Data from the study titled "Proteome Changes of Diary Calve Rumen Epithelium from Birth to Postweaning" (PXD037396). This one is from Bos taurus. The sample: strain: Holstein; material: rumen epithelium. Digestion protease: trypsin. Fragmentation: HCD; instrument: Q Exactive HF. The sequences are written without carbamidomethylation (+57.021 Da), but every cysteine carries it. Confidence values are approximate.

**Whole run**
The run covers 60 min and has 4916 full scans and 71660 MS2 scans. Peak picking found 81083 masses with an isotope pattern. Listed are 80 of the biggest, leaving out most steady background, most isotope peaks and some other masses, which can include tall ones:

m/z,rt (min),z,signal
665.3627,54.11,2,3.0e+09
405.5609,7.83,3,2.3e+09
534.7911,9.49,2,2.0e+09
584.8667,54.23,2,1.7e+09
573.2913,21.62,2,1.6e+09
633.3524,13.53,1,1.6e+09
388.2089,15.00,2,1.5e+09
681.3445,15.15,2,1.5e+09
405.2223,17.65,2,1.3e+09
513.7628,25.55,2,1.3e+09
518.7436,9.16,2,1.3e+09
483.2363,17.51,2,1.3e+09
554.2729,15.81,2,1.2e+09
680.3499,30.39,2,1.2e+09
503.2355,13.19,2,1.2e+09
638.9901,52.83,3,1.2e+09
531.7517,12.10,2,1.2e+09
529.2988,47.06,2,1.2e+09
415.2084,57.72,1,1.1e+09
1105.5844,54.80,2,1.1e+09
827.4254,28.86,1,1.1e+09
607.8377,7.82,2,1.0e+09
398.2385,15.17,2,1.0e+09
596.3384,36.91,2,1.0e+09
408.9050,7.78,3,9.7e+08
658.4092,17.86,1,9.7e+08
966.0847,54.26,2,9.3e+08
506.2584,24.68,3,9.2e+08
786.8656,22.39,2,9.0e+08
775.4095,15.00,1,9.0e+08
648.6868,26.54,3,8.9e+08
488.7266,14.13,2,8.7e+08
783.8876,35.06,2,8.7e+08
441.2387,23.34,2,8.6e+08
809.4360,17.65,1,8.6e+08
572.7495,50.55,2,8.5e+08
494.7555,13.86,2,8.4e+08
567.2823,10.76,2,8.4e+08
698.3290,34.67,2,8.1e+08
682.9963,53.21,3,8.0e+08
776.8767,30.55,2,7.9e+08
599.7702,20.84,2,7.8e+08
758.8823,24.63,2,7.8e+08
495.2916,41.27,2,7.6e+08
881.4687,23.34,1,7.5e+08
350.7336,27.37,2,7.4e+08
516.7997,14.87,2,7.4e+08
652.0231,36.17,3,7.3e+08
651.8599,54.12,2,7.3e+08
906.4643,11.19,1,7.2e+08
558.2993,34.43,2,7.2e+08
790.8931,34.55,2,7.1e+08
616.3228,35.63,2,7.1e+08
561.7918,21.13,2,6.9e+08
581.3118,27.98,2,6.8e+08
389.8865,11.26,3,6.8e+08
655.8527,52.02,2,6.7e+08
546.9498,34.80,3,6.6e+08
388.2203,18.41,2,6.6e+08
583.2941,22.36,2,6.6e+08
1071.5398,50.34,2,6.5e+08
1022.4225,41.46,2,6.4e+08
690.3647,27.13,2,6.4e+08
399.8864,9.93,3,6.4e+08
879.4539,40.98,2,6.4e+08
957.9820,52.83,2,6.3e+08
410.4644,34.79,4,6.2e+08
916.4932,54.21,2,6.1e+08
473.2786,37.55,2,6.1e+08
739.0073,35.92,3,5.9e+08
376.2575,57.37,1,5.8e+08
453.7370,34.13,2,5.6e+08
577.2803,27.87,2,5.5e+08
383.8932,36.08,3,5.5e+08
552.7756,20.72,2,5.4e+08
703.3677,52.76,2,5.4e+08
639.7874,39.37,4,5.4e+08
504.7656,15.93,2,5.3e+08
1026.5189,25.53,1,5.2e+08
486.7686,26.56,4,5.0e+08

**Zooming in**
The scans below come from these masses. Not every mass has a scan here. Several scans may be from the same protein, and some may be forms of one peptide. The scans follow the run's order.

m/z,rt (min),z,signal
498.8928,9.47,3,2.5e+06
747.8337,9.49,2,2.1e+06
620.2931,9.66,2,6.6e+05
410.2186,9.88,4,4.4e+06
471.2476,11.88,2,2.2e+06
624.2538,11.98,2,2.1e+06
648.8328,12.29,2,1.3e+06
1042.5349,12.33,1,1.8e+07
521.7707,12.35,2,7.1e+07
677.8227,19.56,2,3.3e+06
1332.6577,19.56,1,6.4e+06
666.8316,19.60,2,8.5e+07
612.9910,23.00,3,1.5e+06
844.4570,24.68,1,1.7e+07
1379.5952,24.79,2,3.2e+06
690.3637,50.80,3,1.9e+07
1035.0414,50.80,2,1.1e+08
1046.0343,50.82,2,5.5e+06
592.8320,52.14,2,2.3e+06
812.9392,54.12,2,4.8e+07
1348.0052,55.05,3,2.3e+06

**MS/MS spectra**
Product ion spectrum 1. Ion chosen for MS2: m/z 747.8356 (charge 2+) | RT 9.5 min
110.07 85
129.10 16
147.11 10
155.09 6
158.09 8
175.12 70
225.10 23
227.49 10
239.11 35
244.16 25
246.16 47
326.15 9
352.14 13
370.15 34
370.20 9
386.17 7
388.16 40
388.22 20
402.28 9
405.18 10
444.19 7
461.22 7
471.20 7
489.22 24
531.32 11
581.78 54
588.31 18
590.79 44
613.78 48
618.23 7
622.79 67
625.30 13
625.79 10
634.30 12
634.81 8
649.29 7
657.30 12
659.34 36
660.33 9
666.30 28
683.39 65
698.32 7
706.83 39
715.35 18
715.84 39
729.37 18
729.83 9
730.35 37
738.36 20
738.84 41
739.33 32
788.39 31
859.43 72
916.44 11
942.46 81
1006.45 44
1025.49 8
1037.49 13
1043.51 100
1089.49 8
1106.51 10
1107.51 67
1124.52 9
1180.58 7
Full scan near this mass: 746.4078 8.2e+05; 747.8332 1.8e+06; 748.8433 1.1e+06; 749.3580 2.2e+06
Matched peaks:
mz,ion
175.12,y1
246.16,y2
588.31,y5
659.34,y6
788.39,y7
859.43,y8
1006.45,y9
1107.51,y10
622.79,y11++
666.30,y12++
388.16,b3
489.22,b4
158.09,y1-NH3
942.46,y9-CH4SO
1043.51,y10-CH4SO
1089.49,y10-H2O
590.79,y11-CH4SO++
613.78,y11-H2O++
634.30,y12-CH4SO++
657.30,y12-H2O++
370.15,b3-H2O
471.20,b4-H2O
618.23,b5-H2O
715.84,precursor-CH4SO++
738.84,precursor-H2O++
739.33,precursor-NH3++
225.10,SH internal
239.11,HT internal
110.07,imm. H
Suggested sequence: YSHTM[Oxidation]AEAVNEAR, probability 99%

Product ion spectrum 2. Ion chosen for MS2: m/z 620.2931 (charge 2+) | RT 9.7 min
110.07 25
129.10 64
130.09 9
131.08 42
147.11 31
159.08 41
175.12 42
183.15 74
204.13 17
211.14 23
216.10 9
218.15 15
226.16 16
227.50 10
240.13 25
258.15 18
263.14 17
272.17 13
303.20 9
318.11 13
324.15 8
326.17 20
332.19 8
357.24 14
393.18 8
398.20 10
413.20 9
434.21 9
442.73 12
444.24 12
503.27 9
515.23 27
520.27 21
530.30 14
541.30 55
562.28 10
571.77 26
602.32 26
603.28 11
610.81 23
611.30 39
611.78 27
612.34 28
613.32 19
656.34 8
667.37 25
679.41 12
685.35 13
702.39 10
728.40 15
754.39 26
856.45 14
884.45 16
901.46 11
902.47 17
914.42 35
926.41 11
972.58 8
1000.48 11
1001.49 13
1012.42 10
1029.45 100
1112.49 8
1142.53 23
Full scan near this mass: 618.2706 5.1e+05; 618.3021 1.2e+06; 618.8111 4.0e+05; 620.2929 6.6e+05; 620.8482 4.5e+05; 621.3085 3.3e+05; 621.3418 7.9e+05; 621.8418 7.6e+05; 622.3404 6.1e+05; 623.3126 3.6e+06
Matched peaks:
mz,ion
175.12,y1
530.30,y4
667.37,y5
754.39,y6
914.42,y7
1029.45,y8
515.23,y8++
1142.53,y9
571.77,y9++
211.14,b2
326.17,b3
1012.42,y8-NH3
183.15,a2
611.30,precursor-H2O++
611.78,precursor-NH3++
110.07,imm. H
Suggested sequence: PIDCSHQNLR, probability 99%

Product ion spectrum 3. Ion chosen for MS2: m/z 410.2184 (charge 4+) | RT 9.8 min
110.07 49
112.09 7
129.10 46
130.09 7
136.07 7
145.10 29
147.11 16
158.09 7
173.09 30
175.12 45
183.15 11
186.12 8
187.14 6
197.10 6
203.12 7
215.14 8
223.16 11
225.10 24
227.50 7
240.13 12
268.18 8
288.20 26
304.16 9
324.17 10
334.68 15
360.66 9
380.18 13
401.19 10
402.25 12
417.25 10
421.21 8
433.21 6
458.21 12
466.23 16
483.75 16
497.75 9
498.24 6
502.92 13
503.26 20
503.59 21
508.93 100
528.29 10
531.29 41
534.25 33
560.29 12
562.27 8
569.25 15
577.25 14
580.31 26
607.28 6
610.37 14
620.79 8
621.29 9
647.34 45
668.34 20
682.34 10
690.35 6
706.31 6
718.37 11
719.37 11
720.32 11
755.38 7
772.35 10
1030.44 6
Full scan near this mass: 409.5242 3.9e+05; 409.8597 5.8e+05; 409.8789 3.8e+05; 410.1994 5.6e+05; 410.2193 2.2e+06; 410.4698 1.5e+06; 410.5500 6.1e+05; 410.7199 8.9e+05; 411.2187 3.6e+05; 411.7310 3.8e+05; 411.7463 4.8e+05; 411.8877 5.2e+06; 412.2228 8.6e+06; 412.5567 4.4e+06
Matched peaks:
mz,ion
175.12,y1
288.20,y2
402.25,y3
531.29,y4
668.34,y5
334.68,y5++
755.38,y6
458.21,y7++
1030.44,y8
620.79,y10++
466.23,y11+++
508.93,y12+++
158.09,y1-NH3
110.07,imm. H
112.09,imm. R-NH3
621.29,y10++ isotope
Suggested sequence: IKRPIDCSHQ[Deamidated]NLR, probability 65%; else IKRPIDCSHQN[Deamidated]LR, probability 35%
These differ only in where the modification sits.

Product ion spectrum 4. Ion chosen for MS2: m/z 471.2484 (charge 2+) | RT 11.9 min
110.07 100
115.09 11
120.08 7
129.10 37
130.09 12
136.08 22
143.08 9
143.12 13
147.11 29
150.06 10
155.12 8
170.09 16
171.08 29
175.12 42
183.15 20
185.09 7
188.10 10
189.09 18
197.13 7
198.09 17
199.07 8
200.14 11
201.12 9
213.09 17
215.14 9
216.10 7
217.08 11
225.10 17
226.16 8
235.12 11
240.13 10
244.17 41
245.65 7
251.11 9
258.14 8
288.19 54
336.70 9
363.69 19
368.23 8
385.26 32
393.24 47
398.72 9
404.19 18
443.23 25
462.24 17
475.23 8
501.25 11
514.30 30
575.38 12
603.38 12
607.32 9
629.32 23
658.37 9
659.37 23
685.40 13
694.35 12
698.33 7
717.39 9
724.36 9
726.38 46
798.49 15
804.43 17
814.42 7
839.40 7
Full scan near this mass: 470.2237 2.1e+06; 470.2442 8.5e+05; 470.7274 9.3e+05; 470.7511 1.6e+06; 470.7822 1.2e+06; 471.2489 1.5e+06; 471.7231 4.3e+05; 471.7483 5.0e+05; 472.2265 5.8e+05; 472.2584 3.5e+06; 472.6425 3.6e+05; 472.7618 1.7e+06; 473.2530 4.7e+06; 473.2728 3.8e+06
Matched peaks:
mz,ion
147.11,y1
244.17,y2
404.19,y3
717.39,y6
804.43,y7
225.10,b2
698.33,b6
129.10,y1-H2O
130.09,y1-NH3
226.16,y2-H2O
110.07,imm. H
Suggested sequence: HSSLLCPK, probability 98%

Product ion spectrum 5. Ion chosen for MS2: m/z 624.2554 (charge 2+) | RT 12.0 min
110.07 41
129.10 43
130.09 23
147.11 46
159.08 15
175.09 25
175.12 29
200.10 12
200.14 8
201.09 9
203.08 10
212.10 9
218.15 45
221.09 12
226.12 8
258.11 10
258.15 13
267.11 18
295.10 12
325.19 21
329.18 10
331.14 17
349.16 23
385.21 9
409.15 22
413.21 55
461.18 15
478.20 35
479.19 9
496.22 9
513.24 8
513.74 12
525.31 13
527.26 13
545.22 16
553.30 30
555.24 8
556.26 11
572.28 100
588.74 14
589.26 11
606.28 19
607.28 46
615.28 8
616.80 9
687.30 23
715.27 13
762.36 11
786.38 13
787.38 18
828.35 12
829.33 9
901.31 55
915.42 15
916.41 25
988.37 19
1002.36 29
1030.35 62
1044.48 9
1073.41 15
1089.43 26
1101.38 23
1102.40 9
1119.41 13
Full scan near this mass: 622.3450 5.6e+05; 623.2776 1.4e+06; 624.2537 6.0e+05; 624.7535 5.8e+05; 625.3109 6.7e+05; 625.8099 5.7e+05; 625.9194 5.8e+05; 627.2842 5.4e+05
Matched peaks:
mz,ion
147.11,y1
218.15,y2
555.24,y5
715.27,y6
828.35,y7
988.37,y8
1089.43,y9
545.22,y9++
588.74,y10++
159.08,b2
901.31,b8
1030.35,b9
1101.38,b10
129.10,y1-H2O
130.09,y1-NH3
200.14,y2-H2O
329.18,y3-H2O
1002.36,a9
Suggested sequence: ASTCLCADEAK, carrying a sodium ion in place of a proton (+21.982 Da) at an undetermined site, probability 90%

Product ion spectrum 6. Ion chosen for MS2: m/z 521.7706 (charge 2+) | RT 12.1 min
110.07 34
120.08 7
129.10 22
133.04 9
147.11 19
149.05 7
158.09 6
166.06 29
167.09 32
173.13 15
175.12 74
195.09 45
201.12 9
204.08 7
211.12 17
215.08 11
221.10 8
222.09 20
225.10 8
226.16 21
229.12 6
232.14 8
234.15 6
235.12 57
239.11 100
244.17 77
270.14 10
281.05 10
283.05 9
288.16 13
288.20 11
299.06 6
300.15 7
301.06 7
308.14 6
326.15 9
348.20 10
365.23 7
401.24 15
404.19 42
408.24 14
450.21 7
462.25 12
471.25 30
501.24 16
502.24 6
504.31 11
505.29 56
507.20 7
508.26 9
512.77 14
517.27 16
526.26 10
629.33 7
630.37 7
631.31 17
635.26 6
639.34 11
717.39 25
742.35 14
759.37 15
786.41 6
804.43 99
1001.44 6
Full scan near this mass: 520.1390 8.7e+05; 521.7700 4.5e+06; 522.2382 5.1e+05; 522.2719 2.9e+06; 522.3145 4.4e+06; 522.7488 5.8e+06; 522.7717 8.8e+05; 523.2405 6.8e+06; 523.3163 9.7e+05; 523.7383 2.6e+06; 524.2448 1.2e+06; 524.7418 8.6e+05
Relative to scan 4, this peptide measures about 101.04 Da heavier. The peaks in common include that scan's y1, y2, y3, y6 and y7. Moved by the same mass: that scan's b2 to 326.15 (b3 here).
Matched peaks:
mz,ion
147.11,y1
244.17,y2
404.19,y3
517.27,y4
630.37,y5
717.39,y6
804.43,y7
471.25,y8++
239.11,b2
326.15,b3
526.26,b5
639.34,b6
129.10,y1-H2O
226.16,y2-H2O
786.41,y7-H2O
462.25,y8-H2O++
221.10,b2-H2O
308.14,b3-H2O
508.26,b5-H2O
211.12,a2
512.77,precursor-H2O++
173.13,SL-CO internal
201.12,SL internal
225.10,HS internal
270.14,SSL-H2O internal
288.16,SSL internal
401.24,SSLL internal
110.07,imm. H
133.04,imm. C(cam)
Suggested sequence: THSSLLCPK, probability 99%

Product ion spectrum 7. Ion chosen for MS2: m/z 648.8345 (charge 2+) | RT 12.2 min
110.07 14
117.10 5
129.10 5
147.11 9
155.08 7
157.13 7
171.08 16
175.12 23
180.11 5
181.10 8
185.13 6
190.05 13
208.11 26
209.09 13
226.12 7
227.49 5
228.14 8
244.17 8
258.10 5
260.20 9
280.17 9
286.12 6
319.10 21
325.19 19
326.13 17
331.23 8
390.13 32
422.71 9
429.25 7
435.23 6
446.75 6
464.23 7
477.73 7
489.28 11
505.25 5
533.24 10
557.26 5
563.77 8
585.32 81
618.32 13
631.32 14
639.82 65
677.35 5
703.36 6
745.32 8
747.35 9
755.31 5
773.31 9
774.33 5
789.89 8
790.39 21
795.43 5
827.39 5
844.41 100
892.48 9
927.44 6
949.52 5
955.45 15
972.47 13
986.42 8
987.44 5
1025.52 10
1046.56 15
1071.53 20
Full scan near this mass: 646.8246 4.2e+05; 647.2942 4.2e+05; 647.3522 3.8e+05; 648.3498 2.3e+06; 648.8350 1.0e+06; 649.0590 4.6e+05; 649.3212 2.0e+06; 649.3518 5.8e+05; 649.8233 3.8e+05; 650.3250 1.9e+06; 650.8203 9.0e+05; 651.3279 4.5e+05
Matched peaks:
mz,ion
175.12,y1
489.28,y4
618.32,y5
747.35,y6
844.41,y7
422.71,y7++
972.47,y8
1071.53,y9
226.12,b2
325.19,b3
827.39,y7-NH3
955.45,y8-NH3
477.73,y8-H2O++
208.11,b2-H2O
209.09,b2-NH3
435.23,b4-H2O
639.82,precursor-H2O++
228.14,VQ internal
Suggested sequence: QPVQPEESQVR, probability 99%

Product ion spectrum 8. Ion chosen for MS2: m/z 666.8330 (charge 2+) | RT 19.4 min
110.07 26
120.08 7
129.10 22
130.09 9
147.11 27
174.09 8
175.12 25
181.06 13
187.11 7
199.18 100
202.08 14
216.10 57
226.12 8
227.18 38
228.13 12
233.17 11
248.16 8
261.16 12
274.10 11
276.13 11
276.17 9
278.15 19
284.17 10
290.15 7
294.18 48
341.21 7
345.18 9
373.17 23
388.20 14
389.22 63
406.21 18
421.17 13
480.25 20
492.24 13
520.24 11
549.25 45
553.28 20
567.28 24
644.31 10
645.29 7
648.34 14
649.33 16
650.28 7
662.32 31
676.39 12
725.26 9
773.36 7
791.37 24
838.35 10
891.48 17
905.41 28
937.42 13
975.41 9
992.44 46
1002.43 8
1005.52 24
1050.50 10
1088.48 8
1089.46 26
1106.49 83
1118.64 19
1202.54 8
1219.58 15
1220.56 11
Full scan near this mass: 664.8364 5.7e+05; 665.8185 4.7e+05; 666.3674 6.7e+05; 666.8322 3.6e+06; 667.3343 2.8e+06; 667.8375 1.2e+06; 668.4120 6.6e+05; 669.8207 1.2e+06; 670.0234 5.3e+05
Matched peaks:
mz,ion
147.11,y1
389.22,y4
549.25,y5
662.32,y6
791.37,y7
905.41,y8
992.44,y9
1106.49,y10
1219.58,y11
227.18,b2
341.21,b3
129.10,y1-H2O
130.09,y1-NH3
773.36,y7-H2O
975.41,y9-NH3
1088.48,y10-H2O
1089.46,y10-NH3
1202.54,y11-NH3
199.18,a2
174.09,NS-CO internal
202.08,NS internal
228.13,LN internal
Suggested sequence: ILNSNELCGGQK, probability 99%

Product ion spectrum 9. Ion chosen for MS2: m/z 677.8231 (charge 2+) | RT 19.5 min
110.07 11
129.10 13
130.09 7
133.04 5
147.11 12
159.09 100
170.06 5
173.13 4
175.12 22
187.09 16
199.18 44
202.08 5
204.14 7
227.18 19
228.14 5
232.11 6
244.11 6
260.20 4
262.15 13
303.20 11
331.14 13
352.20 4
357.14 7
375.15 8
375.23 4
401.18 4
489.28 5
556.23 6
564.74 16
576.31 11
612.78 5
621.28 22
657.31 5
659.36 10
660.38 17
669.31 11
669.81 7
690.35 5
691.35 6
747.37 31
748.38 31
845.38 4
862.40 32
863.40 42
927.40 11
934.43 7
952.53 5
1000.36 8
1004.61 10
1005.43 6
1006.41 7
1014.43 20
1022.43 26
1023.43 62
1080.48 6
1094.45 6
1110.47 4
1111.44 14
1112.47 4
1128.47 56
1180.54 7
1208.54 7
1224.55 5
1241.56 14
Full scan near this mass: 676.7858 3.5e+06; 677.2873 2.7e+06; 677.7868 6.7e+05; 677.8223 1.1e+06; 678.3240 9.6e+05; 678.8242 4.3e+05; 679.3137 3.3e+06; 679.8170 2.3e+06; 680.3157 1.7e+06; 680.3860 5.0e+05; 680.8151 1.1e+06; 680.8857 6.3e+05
Compared with scan 8, this peptide measures about 21.98 Da heavier. The peaks in common include scan 8's b2 and y1. Shifted by that mass: scan 8's y8 to 927.40, y9 to 1014.43, y10 to 1128.47, y11 to 1241.56.
Matched peaks:
mz,ion
147.11,y1
927.40,y8
1014.43,y9
1128.47,y10
564.74,y10++
1241.56,y11
621.28,y11++
227.18,b2
1080.48,b10
1208.54,b11
129.10,y1-H2O
130.09,y1-NH3
1110.47,y10-H2O
1111.44,y10-NH3
556.23,y10-NH3++
1224.55,y11-NH3
612.78,y11-NH3++
1005.43,b9-H2O
199.18,a2
1180.54,a11
669.31,precursor-NH3++
133.04,imm. C(cam)
Suggested sequence: ILNSNELCGGQK with a sodium ion in place of a proton (+21.982 Da) (unlocalised), probability 90%

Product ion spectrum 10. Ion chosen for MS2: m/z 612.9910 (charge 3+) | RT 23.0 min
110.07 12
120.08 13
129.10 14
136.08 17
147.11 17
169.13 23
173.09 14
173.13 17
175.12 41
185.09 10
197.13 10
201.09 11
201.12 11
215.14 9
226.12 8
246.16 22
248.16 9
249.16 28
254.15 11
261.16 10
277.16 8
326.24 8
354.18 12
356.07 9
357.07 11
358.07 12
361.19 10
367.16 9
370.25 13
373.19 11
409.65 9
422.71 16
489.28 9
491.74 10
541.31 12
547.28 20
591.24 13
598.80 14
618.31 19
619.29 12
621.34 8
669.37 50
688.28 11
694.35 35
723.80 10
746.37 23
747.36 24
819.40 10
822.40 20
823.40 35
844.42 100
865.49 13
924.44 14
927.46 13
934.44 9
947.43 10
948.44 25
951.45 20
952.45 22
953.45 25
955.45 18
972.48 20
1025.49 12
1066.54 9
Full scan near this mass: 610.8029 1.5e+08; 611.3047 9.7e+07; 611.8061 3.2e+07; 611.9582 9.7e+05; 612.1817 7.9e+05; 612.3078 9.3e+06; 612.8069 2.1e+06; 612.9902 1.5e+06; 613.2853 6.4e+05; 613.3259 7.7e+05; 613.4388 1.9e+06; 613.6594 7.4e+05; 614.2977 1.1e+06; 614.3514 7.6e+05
Compared with scan 7, this peptide measures about 540.30 Da heavier. Shared peaks include scan 7's y1, y4, y6, y7, y7++ and y8. Shifted by that mass: that scan's b3 to 865.49 (b8 here).
Matched peaks:
mz,ion
175.12,y1
489.28,y4
747.36,y6
844.42,y7
422.71,y7++
972.48,y8
541.31,b5
669.37,b6
865.49,b8
955.45,y8-NH3
373.19,PFQ internal
120.08,imm. F
Suggested sequence: KPAPFQPVQPEESQVR, probability 99%

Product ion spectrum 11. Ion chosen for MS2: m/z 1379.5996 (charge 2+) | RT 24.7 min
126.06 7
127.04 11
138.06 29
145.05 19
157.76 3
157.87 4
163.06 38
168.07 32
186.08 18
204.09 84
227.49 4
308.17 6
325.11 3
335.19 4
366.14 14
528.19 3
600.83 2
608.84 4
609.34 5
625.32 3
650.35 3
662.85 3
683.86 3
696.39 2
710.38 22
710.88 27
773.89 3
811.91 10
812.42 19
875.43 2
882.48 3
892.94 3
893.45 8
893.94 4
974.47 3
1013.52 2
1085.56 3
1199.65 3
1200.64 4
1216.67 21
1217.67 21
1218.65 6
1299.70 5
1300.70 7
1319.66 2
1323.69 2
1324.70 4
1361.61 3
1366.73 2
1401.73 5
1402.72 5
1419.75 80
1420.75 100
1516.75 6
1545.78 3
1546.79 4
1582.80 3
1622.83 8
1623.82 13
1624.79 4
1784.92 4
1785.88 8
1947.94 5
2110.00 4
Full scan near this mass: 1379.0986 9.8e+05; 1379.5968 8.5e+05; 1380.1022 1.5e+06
Matched peaks:
mz,ion
335.19,y3
696.39,y6
308.17,b3
882.48,b8
1085.56,y10-H2O
650.35,b6-H2O
138.06,HexNAc fragment oxonium
168.07,HexNAc-2H2O oxonium
186.08,HexNAc-H2O oxonium
204.09,HexNAc oxonium
366.14,HexHexNAc oxonium
528.19,Hex2HexNAc oxonium
608.84,Y0++
710.38,Y1++
811.91,Y2++
892.94,Y3++
1216.67,Y0
1419.75,Y1
1622.83,Y2
609.34,Y0++ isotope
710.88,Y1++ isotope
812.42,Y2++ isotope
1217.67,Y0 isotope
1420.75,Y1 isotope
1623.82,Y2 isotope
Suggested sequence: LGHVN[Glycan:HexNAc2Hex7]FTISTK with an M+1 precursor, probability 90%

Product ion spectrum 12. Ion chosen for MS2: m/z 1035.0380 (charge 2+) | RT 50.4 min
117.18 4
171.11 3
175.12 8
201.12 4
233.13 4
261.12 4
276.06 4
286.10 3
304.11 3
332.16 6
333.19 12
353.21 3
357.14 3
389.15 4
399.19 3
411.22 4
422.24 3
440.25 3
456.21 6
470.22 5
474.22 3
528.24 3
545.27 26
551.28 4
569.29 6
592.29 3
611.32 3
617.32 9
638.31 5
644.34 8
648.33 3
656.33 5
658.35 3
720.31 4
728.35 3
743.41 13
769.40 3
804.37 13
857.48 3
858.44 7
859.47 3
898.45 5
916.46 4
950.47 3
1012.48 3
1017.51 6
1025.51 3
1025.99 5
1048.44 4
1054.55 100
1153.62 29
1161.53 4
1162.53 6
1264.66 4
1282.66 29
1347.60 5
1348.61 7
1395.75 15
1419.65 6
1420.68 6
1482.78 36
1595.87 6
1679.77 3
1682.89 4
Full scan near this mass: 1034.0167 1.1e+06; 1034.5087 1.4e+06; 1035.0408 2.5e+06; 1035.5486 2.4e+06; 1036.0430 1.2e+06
Matched peaks:
mz,ion
175.12,y1
333.19,y3
545.27,y5
644.34,y6
743.41,y7
1054.55,y10
1153.62,y11
1282.66,y12
1395.75,y13
1482.78,y14
1595.87,y15
1682.89,y16
171.11,b2
474.22,b5
916.46,b9
528.24,y5-NH3
1264.66,y12-H2O
456.21,b5-H2O
569.29,b6-H2O
656.33,b7-H2O
769.40,b8-H2O
898.45,b9-H2O
201.12,SI internal
286.10,SES-H2O internal
304.11,SES internal
399.19,VPDS internal
411.22,VPVD internal
Suggested sequence: VASESISLEVPVDVVPDSAR, probability 99%

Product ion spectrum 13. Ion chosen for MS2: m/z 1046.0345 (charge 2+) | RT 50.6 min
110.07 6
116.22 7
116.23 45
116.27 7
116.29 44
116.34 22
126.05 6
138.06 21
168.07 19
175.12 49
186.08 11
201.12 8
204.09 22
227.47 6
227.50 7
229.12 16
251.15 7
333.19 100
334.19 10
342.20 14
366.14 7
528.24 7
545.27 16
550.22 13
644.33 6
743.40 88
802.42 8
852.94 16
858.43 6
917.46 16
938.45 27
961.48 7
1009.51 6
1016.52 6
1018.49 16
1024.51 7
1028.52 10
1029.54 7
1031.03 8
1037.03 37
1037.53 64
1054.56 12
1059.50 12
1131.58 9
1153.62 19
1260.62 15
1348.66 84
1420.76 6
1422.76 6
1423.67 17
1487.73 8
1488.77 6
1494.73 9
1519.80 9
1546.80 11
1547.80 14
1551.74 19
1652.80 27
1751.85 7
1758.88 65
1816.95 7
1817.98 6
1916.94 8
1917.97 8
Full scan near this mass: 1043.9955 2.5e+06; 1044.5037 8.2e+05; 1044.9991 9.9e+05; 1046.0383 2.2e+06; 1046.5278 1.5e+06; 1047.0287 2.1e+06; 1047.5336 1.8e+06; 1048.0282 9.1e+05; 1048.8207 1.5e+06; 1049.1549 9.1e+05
Matched peaks:
mz,ion
175.12,y1
333.19,y3
545.27,y5
644.33,y6
743.40,y7
858.43,y8
1054.56,y10
1153.62,y11
917.46,y17++
938.45,b9
1348.66,b13
1546.80,b15
1758.88,b17
1916.94,b19
528.24,y5-NH3
1037.03,precursor-H2O++
201.12,SI internal
229.12,EV internal
342.20,LEV internal
1037.53,precursor-H2O++ isotope
1547.80,b15 isotope
Suggested sequence: VASESISLEVPVDVVPDSAR with a sodium ion in place of a proton (+21.982 Da) (unlocalised), probability 40%; else something unlisted, probability 60%

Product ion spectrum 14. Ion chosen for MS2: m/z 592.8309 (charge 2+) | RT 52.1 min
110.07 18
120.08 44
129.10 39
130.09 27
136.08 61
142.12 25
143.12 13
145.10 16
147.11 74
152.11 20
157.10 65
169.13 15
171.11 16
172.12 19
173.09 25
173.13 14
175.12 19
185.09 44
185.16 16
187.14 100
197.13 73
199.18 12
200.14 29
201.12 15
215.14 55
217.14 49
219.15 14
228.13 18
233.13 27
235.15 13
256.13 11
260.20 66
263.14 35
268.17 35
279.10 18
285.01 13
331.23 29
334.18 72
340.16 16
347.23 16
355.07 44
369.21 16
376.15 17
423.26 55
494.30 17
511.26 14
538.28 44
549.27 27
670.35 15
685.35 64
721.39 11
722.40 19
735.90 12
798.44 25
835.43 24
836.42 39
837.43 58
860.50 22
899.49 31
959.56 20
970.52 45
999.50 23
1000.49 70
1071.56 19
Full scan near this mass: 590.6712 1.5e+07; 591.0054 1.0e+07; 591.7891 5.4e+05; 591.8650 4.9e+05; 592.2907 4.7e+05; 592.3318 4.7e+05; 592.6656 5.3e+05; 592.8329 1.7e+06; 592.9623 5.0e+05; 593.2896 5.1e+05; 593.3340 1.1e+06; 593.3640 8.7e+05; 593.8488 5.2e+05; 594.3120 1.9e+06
Matched peaks:
mz,ion
147.11,y1
260.20,y2
423.26,y3
538.28,y4
685.35,y5
798.44,y6
899.49,y7
970.52,y8
1071.56,y9
215.14,b2
129.10,y1-H2O
130.09,y1-NH3
197.13,b2-H2O
268.17,b3-H2O
369.21,b4-H2O
187.14,a2
145.10,TA-CO internal
173.09,TA internal
279.10,N[Deamidated]Y internal
120.08,imm. F
136.08,imm. Y
Suggested sequence: LTATIFN[Deamidated]YLK, probability 99%

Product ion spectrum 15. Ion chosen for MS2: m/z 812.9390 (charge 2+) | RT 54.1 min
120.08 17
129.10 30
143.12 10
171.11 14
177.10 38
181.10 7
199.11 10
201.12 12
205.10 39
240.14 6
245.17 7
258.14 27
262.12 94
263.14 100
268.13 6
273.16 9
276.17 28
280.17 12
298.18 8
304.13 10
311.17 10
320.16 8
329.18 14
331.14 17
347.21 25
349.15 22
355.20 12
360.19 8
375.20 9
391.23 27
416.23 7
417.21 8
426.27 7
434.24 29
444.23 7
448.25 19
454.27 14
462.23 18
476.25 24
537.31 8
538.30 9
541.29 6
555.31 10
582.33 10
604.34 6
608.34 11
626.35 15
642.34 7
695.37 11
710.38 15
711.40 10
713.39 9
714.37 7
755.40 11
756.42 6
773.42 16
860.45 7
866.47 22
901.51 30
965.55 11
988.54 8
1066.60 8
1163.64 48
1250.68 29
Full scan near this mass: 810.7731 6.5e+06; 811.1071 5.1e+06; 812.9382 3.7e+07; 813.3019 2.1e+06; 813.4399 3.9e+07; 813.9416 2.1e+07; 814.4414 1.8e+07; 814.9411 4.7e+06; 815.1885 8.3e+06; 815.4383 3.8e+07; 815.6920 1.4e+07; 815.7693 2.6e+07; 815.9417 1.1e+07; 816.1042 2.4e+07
Matched peaks:
mz,ion
263.14,y2
391.23,y3
538.30,y4
710.38,y6
866.47,y8
965.55,y9
1066.60,y10
1163.64,y11
582.33,y11++
1250.68,y12
205.10,b2
262.12,b3
375.20,b4
462.23,b5
444.23,b5-H2O
177.10,a2
347.21,a4
434.24,a5
143.12,GL-CO internal
171.11,GL internal
181.10,PT-H2O internal
199.11,PT internal
201.12,LS internal
258.14,GLS internal
276.17,FK internal
280.17,LSP-H2O internal
298.18,LSP internal
320.16,TAF internal
329.18,GVTA internal
355.20,GLSP internal
448.25,TAFK internal
454.27,PTVGV internal
555.31,PTVGVT internal
120.08,imm. F
Suggested sequence: GFGLSPTVGVTAFKPF, probability 99%

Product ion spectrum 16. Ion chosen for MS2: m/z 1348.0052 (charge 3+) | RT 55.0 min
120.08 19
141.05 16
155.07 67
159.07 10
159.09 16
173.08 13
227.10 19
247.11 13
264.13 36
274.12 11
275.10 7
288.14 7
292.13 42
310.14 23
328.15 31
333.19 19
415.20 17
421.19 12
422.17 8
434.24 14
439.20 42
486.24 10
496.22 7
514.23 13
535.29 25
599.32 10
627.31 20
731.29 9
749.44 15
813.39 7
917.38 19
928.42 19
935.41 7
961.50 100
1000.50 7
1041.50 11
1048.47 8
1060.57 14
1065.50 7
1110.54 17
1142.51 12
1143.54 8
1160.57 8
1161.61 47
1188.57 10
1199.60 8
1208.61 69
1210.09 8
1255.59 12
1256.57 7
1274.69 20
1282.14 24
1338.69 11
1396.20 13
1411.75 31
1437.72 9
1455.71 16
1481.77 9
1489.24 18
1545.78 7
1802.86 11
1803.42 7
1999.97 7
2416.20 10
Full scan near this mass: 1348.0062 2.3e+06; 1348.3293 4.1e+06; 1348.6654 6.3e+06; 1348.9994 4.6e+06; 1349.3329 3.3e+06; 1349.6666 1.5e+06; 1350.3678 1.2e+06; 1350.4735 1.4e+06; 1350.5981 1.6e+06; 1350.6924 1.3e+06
Matched peaks:
mz,ion
333.19,y2
434.24,y3
535.29,y4
961.50,y8
1060.57,y9
1161.61,y10
1274.69,y11
1411.75,y12
1000.50,y18++
1110.54,y20++
2416.20,y22
1208.61,y22++
1282.14,y23++
1338.69,y24++
1396.20,y25++
1489.24,y26++
1545.78,y27++
292.13,b2
439.20,b3
1065.50,b8
1199.60,y22-H2O++
274.12,b2-H2O
275.10,b2-NH3
421.19,b3-H2O
422.17,b3-NH3
1048.47,b8-NH3
264.13,a2
227.10,PE internal
288.14,TW internal
310.14,PET-H2O internal
328.15,PET internal
415.20,LWD internal
514.23,PETW internal
627.31,PETWL internal
813.39,PETWLW internal
120.08,imm. F
159.09,imm. W
Suggested sequence: QYFPETWLWDLFPVGYSGEESVHITVPDTITTWK, probability 90%

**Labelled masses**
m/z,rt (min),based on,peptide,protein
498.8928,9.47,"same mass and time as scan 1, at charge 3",YSHTM[Oxidation]AEAVNEAR,A2ML1
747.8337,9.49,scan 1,YSHTM[Oxidation]AEAVNEAR,A2ML1
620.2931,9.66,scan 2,PIDCSHQNLR,A2ML1
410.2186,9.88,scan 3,IKRPIDCSHQ[Deamidated]NLR (site uncertain),A2ML1
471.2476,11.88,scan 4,HSSLLCPK,A2ML1
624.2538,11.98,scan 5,"ASTCLCADEAK plus a sodium ion in place of a proton (+21.982 Da), site not determined",A2ML1
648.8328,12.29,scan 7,QPVQPEESQVR,A2ML1
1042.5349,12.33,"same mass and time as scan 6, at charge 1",THSSLLCPK,A2ML1
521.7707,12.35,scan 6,THSSLLCPK,A2ML1
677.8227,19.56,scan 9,"ILNSNELCGGQK, carrying a sodium ion in place of a proton (+21.982 Da) at an undetermined site",A2ML1
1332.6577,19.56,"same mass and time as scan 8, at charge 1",ILNSNELCGGQK,A2ML1
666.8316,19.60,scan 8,ILNSNELCGGQK,A2ML1
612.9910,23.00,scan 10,KPAPFQPVQPEESQVR,A2ML1
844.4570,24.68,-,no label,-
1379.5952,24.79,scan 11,LGHVN[Glycan:HexNAc2Hex7]FTISTK with an M+1 precursor,A2ML1
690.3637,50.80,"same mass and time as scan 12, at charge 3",VASESISLEVPVDVVPDSAR,A2ML1
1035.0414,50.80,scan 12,VASESISLEVPVDVVPDSAR,A2ML1
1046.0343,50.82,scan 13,"VASESISLEVPVDVVPDSAR, carrying a sodium ion in place of a proton (+21.982 Da) at an undetermined site (only a guess)","A2ML1, if the peptide is right"
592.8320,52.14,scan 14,LTATIFN[Deamidated]YLK,A2ML1
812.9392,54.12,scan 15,GFGLSPTVGVTAFKPF,A2ML1
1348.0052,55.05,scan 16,QYFPETWLWDLFPVGYSGEESVHITVPDTITTWK,A2ML1

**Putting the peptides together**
- Scans 1, 2, 3, 4, 5, 6, 7, 8, 9, 10, 11, 12, 14, 15 and 16: 14 peptides of Alpha-2-macroglobulin like 1 (A2ML1, F1MB32). These scans cover residues 689-714, 719-768, 779-794, 812-821, 846-856, 867-889, 917-925 and 928-947 of its 1458 residues. Scan 13 may belong here too.